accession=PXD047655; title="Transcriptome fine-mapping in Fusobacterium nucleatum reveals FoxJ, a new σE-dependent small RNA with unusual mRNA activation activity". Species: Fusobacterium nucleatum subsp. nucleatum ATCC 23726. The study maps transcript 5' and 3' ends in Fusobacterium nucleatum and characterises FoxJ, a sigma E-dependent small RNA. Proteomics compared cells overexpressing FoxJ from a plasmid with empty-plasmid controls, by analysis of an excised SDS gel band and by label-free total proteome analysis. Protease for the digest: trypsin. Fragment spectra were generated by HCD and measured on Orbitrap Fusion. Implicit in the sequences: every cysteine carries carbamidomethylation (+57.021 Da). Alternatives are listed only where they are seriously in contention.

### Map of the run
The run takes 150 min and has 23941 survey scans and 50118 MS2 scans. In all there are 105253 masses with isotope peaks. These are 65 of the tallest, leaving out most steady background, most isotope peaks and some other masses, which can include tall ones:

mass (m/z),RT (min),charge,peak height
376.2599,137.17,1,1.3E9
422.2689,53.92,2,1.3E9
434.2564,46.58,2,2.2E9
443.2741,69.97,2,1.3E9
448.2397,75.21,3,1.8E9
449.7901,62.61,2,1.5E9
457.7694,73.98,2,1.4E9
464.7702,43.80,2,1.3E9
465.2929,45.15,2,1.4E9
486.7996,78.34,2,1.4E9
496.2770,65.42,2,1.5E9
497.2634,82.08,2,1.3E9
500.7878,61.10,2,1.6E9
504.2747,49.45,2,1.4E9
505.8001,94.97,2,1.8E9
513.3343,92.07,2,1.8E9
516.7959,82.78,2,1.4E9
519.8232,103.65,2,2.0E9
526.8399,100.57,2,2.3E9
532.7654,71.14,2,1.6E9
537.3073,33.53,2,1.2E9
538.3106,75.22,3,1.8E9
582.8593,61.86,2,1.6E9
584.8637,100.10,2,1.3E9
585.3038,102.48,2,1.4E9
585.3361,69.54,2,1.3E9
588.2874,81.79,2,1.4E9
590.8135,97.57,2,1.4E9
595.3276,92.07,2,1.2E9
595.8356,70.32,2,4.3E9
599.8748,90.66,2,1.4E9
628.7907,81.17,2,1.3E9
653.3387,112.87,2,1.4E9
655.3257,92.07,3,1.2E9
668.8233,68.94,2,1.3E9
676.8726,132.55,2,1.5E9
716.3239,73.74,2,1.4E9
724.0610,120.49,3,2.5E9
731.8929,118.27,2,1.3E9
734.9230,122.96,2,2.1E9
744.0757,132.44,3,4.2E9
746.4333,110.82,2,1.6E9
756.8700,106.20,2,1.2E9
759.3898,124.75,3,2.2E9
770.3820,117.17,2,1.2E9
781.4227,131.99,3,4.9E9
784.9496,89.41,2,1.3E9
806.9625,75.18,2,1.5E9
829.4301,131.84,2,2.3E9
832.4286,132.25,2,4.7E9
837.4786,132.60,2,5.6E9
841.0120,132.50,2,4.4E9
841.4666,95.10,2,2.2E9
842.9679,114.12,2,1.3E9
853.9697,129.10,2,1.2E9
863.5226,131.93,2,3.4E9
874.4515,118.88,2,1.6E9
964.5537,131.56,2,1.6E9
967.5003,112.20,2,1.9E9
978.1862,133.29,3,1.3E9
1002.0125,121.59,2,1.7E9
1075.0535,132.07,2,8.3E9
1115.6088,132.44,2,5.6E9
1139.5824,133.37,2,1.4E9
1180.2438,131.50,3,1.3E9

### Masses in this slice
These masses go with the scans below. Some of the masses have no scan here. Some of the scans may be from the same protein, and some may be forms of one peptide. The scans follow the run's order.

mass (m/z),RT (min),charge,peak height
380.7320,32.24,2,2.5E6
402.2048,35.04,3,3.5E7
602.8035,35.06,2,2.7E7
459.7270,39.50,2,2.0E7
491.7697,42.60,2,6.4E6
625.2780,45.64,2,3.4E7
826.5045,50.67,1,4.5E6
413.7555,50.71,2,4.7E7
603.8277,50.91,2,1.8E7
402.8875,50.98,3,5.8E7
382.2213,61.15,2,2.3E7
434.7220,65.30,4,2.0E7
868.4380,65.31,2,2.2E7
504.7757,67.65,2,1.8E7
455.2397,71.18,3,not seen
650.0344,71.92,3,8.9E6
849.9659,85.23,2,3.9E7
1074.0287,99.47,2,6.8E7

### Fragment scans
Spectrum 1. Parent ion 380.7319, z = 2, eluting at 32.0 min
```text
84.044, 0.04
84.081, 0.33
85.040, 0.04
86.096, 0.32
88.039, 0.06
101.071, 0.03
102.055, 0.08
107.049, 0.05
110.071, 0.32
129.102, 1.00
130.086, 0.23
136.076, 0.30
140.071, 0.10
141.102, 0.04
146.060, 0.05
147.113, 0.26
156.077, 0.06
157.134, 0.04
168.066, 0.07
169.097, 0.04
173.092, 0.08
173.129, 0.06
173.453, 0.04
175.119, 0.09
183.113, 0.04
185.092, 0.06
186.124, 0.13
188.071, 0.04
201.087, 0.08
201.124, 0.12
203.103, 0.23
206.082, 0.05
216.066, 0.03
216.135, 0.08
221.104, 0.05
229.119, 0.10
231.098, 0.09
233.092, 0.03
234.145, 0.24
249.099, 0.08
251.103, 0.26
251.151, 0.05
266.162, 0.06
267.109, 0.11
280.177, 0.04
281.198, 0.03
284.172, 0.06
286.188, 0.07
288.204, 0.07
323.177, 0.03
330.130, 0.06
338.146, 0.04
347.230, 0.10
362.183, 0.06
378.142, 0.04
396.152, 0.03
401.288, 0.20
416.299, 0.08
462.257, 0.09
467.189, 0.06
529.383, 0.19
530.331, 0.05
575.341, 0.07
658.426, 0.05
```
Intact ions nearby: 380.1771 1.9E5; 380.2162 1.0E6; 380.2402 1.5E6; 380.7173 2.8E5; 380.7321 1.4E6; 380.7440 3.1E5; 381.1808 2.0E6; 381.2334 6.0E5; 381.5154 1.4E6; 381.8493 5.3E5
Peak annotations: y1 +K = 147.11; y2 +S = 234.15; y3 +L = 347.23; y4 +D = 462.26; y5 +I = 575.34; b2 +GK = 186.12; y1-H2O = 129.10; y1-NH3 = 130.09; y2-H2O = 216.14; b2-NH3 = 169.10; b3-H2O = 281.20; K-NH3 immonium = 84.08; L/I immonium = 86.10; D immonium = 88.04
Interpretation: GKIDLSK
Conf.: 0.99
Competing matches: nothing close
Source protein: Fructose-1,6-bisphosphatase (glpX, D5RCD7)

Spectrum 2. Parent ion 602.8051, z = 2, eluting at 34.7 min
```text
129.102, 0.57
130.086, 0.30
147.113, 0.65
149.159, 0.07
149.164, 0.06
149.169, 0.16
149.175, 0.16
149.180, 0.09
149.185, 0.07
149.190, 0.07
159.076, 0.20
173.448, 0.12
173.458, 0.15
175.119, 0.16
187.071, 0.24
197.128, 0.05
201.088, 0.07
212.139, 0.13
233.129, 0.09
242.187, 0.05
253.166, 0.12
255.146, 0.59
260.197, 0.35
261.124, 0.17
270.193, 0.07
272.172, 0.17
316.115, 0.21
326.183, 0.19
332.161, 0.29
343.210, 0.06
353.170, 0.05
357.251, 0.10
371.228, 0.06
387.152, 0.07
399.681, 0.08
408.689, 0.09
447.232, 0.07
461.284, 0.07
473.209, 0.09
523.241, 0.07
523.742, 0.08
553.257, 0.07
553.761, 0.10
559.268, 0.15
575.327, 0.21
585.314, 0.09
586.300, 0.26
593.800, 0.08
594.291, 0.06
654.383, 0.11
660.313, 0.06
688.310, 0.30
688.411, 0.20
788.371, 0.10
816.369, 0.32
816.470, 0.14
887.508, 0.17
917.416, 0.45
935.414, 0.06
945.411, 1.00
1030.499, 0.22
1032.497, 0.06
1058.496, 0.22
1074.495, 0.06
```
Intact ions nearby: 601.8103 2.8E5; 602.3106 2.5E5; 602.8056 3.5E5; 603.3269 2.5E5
Peak annotations: y1 +K = 147.11; y2 +L = 260.20; y7 = 935.41; b2 +LR = 270.19; b4 +CE = 559.27; b5 +E = 688.31; b6 +Q = 816.37; b6 2+ = 408.69; b7 +E = 945.41; b7 2+ = 473.21; b8 +L = 1058.50; y1-H2O = 129.10; y1-NH3 = 130.09; y2-H2O = 242.19; y3-H2O = 371.23; y8-NH3 = 1074.50; b2-NH3 = 253.17; b6-H2O 2+ = 399.68; a5 = 660.31; a6 = 788.37; a7 = 917.42; a8 = 1030.50; parent-H2O 2+ = 593.80; parent-NH3 2+ = 594.29
Interpretation: LRCEEQELK
Conf.: 0.99
Competing matches: nothing close
Source protein: Fructose-1,6-bisphosphatase (glpX, D5RCD7)
Likely interfering peptide: DAEAQINASRK (2+), giving b2 = 187.07; b3 = 316.12; b4 = 387.15; y4 = 461.28; y5 = 575.33; y6 = 688.41; y7 = 816.47; y8 = 887.51

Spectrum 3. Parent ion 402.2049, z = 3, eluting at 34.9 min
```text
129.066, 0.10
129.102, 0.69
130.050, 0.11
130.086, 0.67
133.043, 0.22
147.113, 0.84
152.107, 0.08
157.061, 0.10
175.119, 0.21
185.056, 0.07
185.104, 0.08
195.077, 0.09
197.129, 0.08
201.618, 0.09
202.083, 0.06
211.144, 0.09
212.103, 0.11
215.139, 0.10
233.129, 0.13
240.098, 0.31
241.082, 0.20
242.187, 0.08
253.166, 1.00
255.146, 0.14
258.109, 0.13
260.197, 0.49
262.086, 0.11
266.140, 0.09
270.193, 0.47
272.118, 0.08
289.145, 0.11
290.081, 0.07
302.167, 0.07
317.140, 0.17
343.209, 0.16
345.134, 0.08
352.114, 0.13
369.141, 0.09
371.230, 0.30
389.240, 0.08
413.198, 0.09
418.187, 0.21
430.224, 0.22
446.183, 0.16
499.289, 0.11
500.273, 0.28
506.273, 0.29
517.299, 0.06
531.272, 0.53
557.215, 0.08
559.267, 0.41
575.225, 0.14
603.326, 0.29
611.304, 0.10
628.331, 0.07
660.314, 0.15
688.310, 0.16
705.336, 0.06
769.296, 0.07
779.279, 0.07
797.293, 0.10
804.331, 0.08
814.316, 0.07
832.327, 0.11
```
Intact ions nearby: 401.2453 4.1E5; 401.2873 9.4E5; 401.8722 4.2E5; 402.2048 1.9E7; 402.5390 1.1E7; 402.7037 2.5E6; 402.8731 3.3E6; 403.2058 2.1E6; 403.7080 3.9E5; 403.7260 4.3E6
The same neutral mass as scan 2, at another charge and at about the same time. The peaks in common include that scan's b2, b4, b5, y1 and y2.
Peak annotations: y1 +K = 147.11; y2 +L = 260.20; y3 +E = 389.24; y4 +Q = 517.30; b2 +LR = 270.19; b3 +C = 430.22; b4 +E = 559.27; b5 +E = 688.31; y1-H2O = 129.10; y1-NH3 = 130.09; y2-H2O = 242.19; y3-H2O = 371.23; y4-H2O = 499.29; y4-NH3 = 500.27; y5-H2O = 628.33; b2-NH3 = 253.17; b3-NH3 = 413.20; a4 = 531.27; a5 = 660.31; internal-EQ-H2O = 240.10; internal-EQ = 258.11; internal-CE-CO = 262.09; internal-RC-CO = 289.15; internal-CE = 290.08; internal-RC = 317.14; internal-RCE = 446.18; internal-RCEE = 575.23; C(cam) immonium = 133.04
Interpretation: LRCEEQELK
Conf.: 0.99
Competing matches: nothing close
Source protein: Fructose-1,6-bisphosphatase (glpX, D5RCD7)

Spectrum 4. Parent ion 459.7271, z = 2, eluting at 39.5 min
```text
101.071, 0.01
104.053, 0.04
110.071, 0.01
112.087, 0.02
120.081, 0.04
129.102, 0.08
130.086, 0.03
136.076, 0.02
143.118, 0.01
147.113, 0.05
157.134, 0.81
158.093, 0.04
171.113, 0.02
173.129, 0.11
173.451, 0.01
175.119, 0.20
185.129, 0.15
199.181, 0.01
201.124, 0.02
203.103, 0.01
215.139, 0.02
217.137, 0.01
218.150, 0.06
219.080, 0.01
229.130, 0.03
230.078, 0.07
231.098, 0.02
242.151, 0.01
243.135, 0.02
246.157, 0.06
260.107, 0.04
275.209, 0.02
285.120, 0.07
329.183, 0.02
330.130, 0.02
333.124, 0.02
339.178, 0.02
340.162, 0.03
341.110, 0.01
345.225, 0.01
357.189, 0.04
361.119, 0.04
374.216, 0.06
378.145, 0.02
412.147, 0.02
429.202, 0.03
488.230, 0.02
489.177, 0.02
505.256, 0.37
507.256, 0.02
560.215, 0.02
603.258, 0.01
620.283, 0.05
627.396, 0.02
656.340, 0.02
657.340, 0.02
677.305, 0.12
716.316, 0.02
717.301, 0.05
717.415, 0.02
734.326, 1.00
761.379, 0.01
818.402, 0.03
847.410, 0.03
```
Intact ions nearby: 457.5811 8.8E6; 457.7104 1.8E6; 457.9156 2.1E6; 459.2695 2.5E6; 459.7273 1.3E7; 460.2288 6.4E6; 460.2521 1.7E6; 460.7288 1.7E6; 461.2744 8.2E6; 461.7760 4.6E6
Peak annotations: y1 +R = 175.12; y2 +A = 246.16; y3 +Q = 374.22; y4 +M = 505.26; y5 +D = 620.28; y6 +G = 677.31; y7 +G = 734.33; y8 +L = 847.41; b2 +AL = 185.13; b3 +G = 242.15; y1-NH3 = 158.09; y2-NH3 = 229.13; y3-NH3 = 357.19; y4-NH3 = 488.23; y5-NH3 = 603.26; y7-H2O = 716.32; y7-NH3 = 717.30; a2 = 157.13; internal-LG-CO = 143.12; internal-LG = 171.11; internal-GGD = 230.08; internal-MQ = 260.11; internal-GGDM = 361.12; Q immonium = 101.07; M immonium = 104.05; R-NH3 immonium = 112.09
Interpretation: ALGGDMQAR
Conf.: 0.99
Competing matches: nothing close
Source protein: Fructose-1,6-bisphosphatase (glpX, D5RCD7)

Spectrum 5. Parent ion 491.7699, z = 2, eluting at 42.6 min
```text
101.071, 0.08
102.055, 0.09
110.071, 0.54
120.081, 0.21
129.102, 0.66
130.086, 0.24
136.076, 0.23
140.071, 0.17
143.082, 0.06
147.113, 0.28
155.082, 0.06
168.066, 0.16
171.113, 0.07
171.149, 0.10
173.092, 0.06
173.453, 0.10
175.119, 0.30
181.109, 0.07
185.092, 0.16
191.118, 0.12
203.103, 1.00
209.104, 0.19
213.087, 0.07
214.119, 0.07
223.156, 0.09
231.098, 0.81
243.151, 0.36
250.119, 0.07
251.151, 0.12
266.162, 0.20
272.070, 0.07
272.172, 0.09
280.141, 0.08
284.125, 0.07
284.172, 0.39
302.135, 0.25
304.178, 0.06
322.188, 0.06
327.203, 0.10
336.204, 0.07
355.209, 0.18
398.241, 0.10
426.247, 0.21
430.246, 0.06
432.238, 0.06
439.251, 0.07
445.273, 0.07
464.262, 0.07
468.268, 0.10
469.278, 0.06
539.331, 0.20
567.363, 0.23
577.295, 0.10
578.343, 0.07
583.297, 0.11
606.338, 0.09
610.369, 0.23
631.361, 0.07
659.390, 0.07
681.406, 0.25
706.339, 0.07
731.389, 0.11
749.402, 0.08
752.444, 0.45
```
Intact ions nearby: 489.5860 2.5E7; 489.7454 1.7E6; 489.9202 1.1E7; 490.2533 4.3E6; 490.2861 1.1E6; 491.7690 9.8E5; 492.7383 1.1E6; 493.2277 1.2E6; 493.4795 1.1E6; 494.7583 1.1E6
Peak annotations: y1 +K = 147.11; y2 +H = 284.17; y3 +A = 355.21; y4 +A = 426.25; y5 +L = 539.33; y6 +A = 610.37; y7 +A = 681.41; y8 +A = 752.44; b2 +TE = 231.10; b3 +A = 302.14; y1-H2O = 129.10; y1-NH3 = 130.09; y2-H2O = 266.16; y9-H2O 2+ = 432.24; b2-H2O = 213.09; b3-H2O = 284.13; a2 = 203.10; internal-AA = 143.08; internal-AH-CO = 181.11; internal-AH = 209.10; internal-AAA = 214.12; internal-AAH = 280.14; internal-AAAL = 327.20; E immonium = 102.06; H immonium = 110.07
Interpretation: TEAAALAAHK
Conf.: 0.99
Competing matches: nothing close
Source protein: Fructose-1,6-bisphosphatase (glpX, D5RCD7)

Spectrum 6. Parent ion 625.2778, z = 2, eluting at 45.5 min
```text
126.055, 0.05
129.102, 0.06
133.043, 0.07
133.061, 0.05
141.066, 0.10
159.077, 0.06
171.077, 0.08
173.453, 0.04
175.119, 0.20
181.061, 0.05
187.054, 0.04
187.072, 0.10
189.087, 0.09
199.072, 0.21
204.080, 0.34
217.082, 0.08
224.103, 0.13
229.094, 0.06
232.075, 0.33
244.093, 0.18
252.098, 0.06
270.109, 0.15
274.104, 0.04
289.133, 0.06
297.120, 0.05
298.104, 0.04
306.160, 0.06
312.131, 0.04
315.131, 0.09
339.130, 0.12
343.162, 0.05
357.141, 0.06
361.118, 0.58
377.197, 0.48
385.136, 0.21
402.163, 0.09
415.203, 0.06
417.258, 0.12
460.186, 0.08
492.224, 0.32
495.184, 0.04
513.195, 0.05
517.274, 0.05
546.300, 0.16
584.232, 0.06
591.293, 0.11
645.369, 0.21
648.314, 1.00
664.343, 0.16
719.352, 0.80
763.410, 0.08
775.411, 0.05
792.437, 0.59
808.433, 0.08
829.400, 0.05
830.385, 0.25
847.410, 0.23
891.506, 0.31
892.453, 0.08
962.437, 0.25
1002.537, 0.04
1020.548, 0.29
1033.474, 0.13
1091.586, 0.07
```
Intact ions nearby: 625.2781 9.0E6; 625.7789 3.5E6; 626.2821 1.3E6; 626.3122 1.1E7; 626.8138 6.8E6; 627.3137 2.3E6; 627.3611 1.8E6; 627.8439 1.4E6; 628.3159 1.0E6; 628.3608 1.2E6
Peak annotations: y1 +R = 175.12; y2 +M = 306.16; y3 +A = 377.20; y4 +D = 492.22; y5 +V = 591.29; y6 +G = 648.31; y7 +A = 719.35; y8 +Q = 847.41; y9 +D = 962.44; y10 +A = 1033.47; b2 +ES = 217.08; y2-NH3 = 289.13; y8-H2O = 829.40; y8-NH3 = 830.39; y8-H2O 2+ = 415.20; b2-H2O = 199.07; b3-H2O = 270.11; b4-H2O = 385.14; b5-H2O = 513.20; b6-H2O = 584.23; a2 = 189.09; internal-SA-H2O = 141.07; internal-SA = 159.08; internal-AD = 187.07; internal-DQ = 244.09; internal-SAD = 274.10; internal-ADQ = 315.13; internal-AGVD = 343.16; internal-SADQ = 402.16
Interpretation: ESADQAGVDAMR
Conf.: 0.99
Competing matches: nothing close
Source protein: Fructose-1,6-bisphosphatase (glpX, D5RCD7)

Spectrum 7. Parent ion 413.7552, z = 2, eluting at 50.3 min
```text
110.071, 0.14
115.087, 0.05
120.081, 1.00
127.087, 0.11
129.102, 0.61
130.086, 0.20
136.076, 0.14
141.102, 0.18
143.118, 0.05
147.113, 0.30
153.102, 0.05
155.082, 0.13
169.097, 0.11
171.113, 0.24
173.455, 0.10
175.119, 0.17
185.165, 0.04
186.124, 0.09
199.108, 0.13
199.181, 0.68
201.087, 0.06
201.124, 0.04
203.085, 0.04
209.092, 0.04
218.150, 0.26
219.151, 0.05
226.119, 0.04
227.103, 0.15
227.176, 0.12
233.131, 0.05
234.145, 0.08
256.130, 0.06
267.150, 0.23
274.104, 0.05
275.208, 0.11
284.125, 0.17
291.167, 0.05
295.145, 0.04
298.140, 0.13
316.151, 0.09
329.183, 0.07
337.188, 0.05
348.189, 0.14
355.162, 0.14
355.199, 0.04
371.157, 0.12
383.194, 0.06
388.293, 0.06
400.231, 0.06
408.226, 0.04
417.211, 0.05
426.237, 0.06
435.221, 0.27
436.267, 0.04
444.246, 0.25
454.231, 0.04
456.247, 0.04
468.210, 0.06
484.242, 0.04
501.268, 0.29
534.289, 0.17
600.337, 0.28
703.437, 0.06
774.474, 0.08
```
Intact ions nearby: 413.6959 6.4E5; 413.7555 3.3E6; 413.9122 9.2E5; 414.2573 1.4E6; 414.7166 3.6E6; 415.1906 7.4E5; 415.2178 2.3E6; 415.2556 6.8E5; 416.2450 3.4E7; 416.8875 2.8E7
Peak annotations: y1 +K = 147.11; y2 +A = 218.15; y4 +PE = 444.25; y5 +G = 501.27; y6 +V = 600.34; b2 +LI = 227.18; y1-H2O = 129.10; y1-NH3 = 130.09; y2-NH3 = 201.12; y3-H2O = 329.18; y4-H2O = 426.24; y5-NH3 = 484.24; a2 = 199.18; internal-GPE = 284.13; internal-PEA = 298.14; internal-GPEA = 355.16; internal-VGPE = 383.19
Interpretation: LIVGPEAK
Conf.: 0.99
Competing matches: nothing close
Source protein: Fructose-1,6-bisphosphatase (glpX, D5RCD7)

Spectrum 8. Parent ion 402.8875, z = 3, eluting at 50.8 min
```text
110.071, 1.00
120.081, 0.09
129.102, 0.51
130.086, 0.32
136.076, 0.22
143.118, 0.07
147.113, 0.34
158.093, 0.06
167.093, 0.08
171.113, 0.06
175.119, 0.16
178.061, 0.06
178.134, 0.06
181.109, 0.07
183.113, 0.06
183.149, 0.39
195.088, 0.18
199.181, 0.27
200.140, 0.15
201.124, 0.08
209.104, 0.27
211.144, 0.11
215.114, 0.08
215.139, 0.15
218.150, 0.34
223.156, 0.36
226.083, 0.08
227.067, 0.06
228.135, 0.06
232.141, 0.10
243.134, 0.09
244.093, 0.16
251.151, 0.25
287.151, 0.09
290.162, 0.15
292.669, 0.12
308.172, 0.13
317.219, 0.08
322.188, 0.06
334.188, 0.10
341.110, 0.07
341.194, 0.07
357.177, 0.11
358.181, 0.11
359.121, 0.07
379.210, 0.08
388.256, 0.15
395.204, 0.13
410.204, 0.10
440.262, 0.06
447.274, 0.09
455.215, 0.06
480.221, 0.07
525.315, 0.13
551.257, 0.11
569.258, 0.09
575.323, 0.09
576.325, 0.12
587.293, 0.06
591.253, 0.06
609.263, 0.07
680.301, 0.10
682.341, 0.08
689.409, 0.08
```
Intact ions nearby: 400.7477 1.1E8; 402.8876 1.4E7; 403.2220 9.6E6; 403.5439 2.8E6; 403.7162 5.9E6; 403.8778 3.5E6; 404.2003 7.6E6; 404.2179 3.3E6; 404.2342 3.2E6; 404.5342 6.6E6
Peak annotations: y1 +K = 147.11; y2 +A = 218.15; y3 +V = 317.22; y4 +A = 388.26; y5 +H = 525.32; b2 +PL = 211.14; b4 +ED = 455.22; b5 +N = 569.26; b6 +I = 682.34; b7 2+ +H = 410.20; y1-H2O = 129.10; y1-NH3 = 130.09; y2-H2O = 200.14; y2-NH3 = 201.12; a2 = 183.15; internal-HAV = 308.17; internal-IHA = 322.19; internal-EDN-H2O = 341.11; internal-EDN = 359.12; internal-HAVA = 379.21; internal-DNIH = 480.22; H immonium = 110.07
Interpretation: PLEDNIHAVAK
Conf.: 0.99
Competing matches: nothing close
Source protein: Fructose-1,6-bisphosphatase (glpX, D5RCD7)

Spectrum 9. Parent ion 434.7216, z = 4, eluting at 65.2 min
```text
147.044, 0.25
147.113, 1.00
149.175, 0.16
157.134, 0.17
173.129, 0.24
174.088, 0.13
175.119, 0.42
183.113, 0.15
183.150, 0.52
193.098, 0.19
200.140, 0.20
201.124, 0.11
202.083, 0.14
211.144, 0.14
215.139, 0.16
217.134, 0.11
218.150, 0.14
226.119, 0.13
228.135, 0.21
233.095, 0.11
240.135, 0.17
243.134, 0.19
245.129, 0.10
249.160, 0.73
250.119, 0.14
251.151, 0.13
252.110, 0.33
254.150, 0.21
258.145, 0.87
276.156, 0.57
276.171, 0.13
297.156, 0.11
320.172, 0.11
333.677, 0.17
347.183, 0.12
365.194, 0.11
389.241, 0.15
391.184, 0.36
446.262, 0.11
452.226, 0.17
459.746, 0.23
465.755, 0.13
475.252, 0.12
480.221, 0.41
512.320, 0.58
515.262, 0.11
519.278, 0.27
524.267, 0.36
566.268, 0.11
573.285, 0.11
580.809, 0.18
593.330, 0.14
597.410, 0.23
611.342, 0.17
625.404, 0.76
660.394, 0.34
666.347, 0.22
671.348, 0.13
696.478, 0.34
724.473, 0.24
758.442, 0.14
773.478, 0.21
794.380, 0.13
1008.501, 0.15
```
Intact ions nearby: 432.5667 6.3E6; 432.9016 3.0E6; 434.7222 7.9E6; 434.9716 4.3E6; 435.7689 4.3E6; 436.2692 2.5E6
Peak annotations: y1 +K = 147.11; y2 +E = 276.16; y3 +D = 391.18; y4 +K = 519.28; y5 +F = 666.35; y5 2+ = 333.68; y8 +NLD = 1008.50; y9 2+ +H = 573.29; y2-H2O = 258.15; a2 = 249.16; internal-IHN = 365.19; internal-NSIH = 452.23; internal-HNLD = 480.22
Interpretation: YINSIHNLDFKDEK
Conf.: 0.99
Competing matches: nothing close
Source protein: Fructose-1,6-bisphosphatase (glpX, D5RCD7)

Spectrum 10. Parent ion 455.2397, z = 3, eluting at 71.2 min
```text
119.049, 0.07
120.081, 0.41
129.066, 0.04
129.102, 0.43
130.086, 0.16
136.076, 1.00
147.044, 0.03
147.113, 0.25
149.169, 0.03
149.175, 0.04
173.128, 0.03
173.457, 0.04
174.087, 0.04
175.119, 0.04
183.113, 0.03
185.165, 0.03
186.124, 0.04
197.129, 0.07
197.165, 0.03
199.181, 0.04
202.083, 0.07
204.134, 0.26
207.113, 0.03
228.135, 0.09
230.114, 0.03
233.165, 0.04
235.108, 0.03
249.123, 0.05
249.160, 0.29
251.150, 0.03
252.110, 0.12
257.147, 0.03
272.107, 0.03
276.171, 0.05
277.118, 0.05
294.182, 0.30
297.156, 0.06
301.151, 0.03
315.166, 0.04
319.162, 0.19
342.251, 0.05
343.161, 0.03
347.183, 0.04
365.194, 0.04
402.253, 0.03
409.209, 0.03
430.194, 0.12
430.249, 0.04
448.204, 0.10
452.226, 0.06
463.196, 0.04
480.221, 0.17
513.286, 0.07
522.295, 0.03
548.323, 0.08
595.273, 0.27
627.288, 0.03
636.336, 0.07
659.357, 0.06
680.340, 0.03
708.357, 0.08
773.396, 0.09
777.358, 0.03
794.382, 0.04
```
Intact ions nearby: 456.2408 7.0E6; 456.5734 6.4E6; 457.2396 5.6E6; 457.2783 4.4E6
Compared with scan 9, the neutral mass is about 372.16 Da lighter. Recurring here: scan 9's y1. Moved by the same mass: that scan's y5 to 294.18 (y2 here), y8 to 636.34 (y5 here).
Peak annotations: y1 +K = 147.11; y2 +F = 294.18; y3 +D = 409.21; y4 +L = 522.30; y5 +N = 636.34; y6 +H = 773.40; y1-H2O = 129.10; y1-NH3 = 130.09; y2-H2O = 276.17; a2 = 249.16; internal-NS-CO = 174.09; internal-NS = 202.08; internal-IN = 228.14; internal-IH = 251.15; internal-HN = 252.11; internal-INS-H2O = 297.16; internal-INS = 315.17; internal-NLD = 343.16; internal-IHN = 365.19; internal-NSIH = 452.23; internal-HNLD = 480.22; F immonium = 120.08; Y immonium = 136.08
Interpretation: YINSIHNLDFK
Conf.: 0.99
Competing matches: nothing close
Source protein: Fructose-1,6-bisphosphatase (glpX, D5RCD7)
Likely interfering peptide: KIGMTQIFEDGK (3+), giving y2 = 204.13; y3 = 319.16; b4 = 430.25; y4 = 448.20; y5 = 595.27; b6 = 659.36; y6 = 708.36

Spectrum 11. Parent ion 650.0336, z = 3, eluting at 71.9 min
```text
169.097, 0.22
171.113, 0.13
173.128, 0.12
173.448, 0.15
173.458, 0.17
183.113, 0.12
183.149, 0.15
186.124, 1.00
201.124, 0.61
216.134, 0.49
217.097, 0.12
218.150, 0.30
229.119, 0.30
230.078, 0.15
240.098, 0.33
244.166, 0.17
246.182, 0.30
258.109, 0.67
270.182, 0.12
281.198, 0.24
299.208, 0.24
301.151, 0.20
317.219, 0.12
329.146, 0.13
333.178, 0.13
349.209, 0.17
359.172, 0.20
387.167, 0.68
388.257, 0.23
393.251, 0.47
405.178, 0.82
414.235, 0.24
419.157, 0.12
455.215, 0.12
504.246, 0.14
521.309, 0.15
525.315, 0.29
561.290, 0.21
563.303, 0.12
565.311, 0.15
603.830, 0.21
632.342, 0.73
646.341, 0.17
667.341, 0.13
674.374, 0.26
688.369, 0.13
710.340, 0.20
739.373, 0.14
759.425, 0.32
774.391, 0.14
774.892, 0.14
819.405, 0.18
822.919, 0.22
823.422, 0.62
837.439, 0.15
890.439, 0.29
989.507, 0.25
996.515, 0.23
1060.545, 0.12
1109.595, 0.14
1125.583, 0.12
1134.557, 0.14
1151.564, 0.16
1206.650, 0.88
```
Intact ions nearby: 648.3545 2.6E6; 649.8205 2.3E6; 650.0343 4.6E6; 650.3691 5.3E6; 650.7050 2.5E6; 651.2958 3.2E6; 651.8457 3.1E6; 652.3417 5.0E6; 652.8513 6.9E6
Compared with scan 8, this peptide measures about 741.44 Da heavier. Recurring here: scan 8's y2, y3, y4 and y5.
Peak annotations: y2 +AK = 218.15; y3 +V = 317.22; y4 +A = 388.26; y5 +H = 525.32; y9 = 996.52; y10 +L = 1109.60; y11 +P = 1206.65; y11 2+ = 603.83; b2 +GK = 186.12; b3 +I = 299.21; b4 +D = 414.24; y2-NH3 = 201.12; y14-NH3 2+ = 759.43; b2-NH3 = 169.10; b3-H2O = 281.20; internal-PLED = 455.22
Interpretation: GKIDLSKPLEDNIHAVAK
Conf.: 0.99
Competing matches: nothing close
Source protein: Fructose-1,6-bisphosphatase (glpX, D5RCD7)

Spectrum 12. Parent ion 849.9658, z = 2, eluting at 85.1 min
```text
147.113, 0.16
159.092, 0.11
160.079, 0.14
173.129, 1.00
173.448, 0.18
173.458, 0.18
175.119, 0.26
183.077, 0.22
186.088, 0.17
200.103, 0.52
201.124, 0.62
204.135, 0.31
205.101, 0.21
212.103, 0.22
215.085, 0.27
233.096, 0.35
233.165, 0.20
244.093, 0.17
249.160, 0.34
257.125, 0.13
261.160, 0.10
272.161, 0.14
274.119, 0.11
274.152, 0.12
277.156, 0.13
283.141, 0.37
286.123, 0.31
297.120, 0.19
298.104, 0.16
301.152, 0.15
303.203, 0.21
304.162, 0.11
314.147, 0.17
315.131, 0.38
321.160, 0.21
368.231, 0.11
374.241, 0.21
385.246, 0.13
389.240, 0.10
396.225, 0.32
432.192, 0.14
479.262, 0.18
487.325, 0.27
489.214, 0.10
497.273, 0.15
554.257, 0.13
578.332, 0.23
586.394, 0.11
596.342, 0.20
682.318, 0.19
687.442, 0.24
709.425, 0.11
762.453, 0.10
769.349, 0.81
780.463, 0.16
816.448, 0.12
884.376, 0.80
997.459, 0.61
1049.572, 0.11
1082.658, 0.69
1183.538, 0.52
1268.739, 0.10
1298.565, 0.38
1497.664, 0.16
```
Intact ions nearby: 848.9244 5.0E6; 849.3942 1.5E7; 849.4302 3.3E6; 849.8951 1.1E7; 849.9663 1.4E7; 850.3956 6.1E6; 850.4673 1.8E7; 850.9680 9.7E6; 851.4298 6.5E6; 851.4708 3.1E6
Peak annotations: y1 +K = 147.11; y2 +G = 204.14; y3 +V = 303.20; y4 +A = 374.24; y5 +L = 487.33; y6 +V = 586.39; y7 +T = 687.44; y11 = 1082.66; b2 +MT = 233.10; b4 +AQ = 432.19; b5 +G = 489.21; b2-H2O = 215.09; b3-H2O = 286.12; a2 = 205.10; internal-AQG = 257.13; internal-GQP = 283.14; internal-TAQ = 301.15; internal-QGQ = 314.15; internal-AITV = 385.25; internal-PNAI = 396.23; internal-PNAIT = 497.27; internal-PNAITV = 596.34
Interpretation: MTAQGQPNAITVLAVGK
Conf.: 0.99
Competing matches: nothing close
Source protein: Fructose-1,6-bisphosphatase (glpX, D5RCD7)
Likely interfering peptide: TVAQDWLDSGASYER (2+), giving y1 = 175.12; b2 = 201.12; b3 = 272.16; y2 = 304.16; y4 = 554.26; y6 = 682.32; y7 = 769.35; y8 = 884.38; y9 = 997.46; y10 = 1183.54; y11 = 1298.57; y13 = 1497.66

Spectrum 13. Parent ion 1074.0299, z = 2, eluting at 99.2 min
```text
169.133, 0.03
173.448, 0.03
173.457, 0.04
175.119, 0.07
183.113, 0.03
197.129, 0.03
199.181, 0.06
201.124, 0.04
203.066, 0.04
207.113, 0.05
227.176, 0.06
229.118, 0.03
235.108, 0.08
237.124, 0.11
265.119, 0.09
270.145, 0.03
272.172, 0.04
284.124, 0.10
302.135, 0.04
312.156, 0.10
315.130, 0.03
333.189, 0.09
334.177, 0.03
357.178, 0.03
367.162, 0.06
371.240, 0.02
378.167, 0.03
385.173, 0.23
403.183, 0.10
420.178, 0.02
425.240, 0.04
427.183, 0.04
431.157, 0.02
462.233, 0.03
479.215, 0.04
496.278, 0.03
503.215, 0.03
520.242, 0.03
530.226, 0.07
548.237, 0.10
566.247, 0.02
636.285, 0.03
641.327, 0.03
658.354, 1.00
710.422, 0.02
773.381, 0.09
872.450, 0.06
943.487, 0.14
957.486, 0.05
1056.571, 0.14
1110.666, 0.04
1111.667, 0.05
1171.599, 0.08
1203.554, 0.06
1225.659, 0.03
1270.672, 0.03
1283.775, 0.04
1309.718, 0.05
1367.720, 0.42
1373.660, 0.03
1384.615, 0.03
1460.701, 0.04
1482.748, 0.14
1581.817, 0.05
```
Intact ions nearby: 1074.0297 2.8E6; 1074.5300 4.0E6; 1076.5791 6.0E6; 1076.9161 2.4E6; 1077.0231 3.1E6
Peak annotations: y1 +R = 175.12; y3 +GT = 333.19; y4 +E = 462.23; y6 +PV = 658.35; y7 +D = 773.38; y8 +V = 872.45; y9 +A = 943.49; y10 +I = 1056.57; y11 +D = 1171.60; y12 +V = 1270.67; y13 +P = 1367.72; y14 +D = 1482.75; y15 +V = 1581.82; b2 +DS = 203.07; b3 +V = 302.14; b4 +T = 403.18; b5 +Y = 566.25; y6-NH3 = 641.33; b3-H2O = 284.12; b4-H2O = 385.17; b5-H2O = 548.24; internal-PV-CO = 169.13; internal-VT-H2O = 183.11; internal-PV = 197.13; internal-VT = 201.12; internal-DI = 229.12; internal-TY-CO = 237.12; internal-TY = 265.12; internal-VDP = 312.16; internal-YVD = 378.17; internal-PVDI = 425.24; internal-DPVD = 427.18; internal-TYVD = 479.22; internal-PVDIA = 496.28
Interpretation: DSVTYVDPVDIAVDPVEGTR
Conf.: 0.99
Competing matches: nothing close
Source protein: Fructose-1,6-bisphosphatase (glpX, D5RCD7)

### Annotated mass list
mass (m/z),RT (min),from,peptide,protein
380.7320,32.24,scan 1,GKIDLSK,glpX
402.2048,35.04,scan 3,LRCEEQELK,glpX
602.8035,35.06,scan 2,LRCEEQELK,glpX
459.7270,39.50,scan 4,ALGGDMQAR,glpX
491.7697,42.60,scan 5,TEAAALAAHK,glpX
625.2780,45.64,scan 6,ESADQAGVDAMR,glpX
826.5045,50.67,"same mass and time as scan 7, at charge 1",LIVGPEAK,glpX
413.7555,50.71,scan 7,LIVGPEAK,glpX
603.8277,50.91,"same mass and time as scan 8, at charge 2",PLEDNIHAVAK,glpX
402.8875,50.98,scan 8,PLEDNIHAVAK,glpX
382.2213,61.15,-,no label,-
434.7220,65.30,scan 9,YINSIHNLDFKDEK,glpX
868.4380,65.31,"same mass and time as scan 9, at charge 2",YINSIHNLDFKDEK,glpX
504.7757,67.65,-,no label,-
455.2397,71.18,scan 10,YINSIHNLDFK,glpX
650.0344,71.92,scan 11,GKIDLSKPLEDNIHAVAK,glpX
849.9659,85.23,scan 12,MTAQGQPNAITVLAVGK,glpX
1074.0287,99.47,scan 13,DSVTYVDPVDIAVDPVEGTR,glpX

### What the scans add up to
- Scans 1, 2, 3, 4, 5, 6, 7, 8, 9, 10, 11, 12 and 13: 12 peptides of Fructose-1,6-bisphosphatase (glpX, D5RCD7). These scans cover residues 13-22, 30-41, 82-118, 133-158, 233-241, 264-272 and 327-340 of its 346 residues.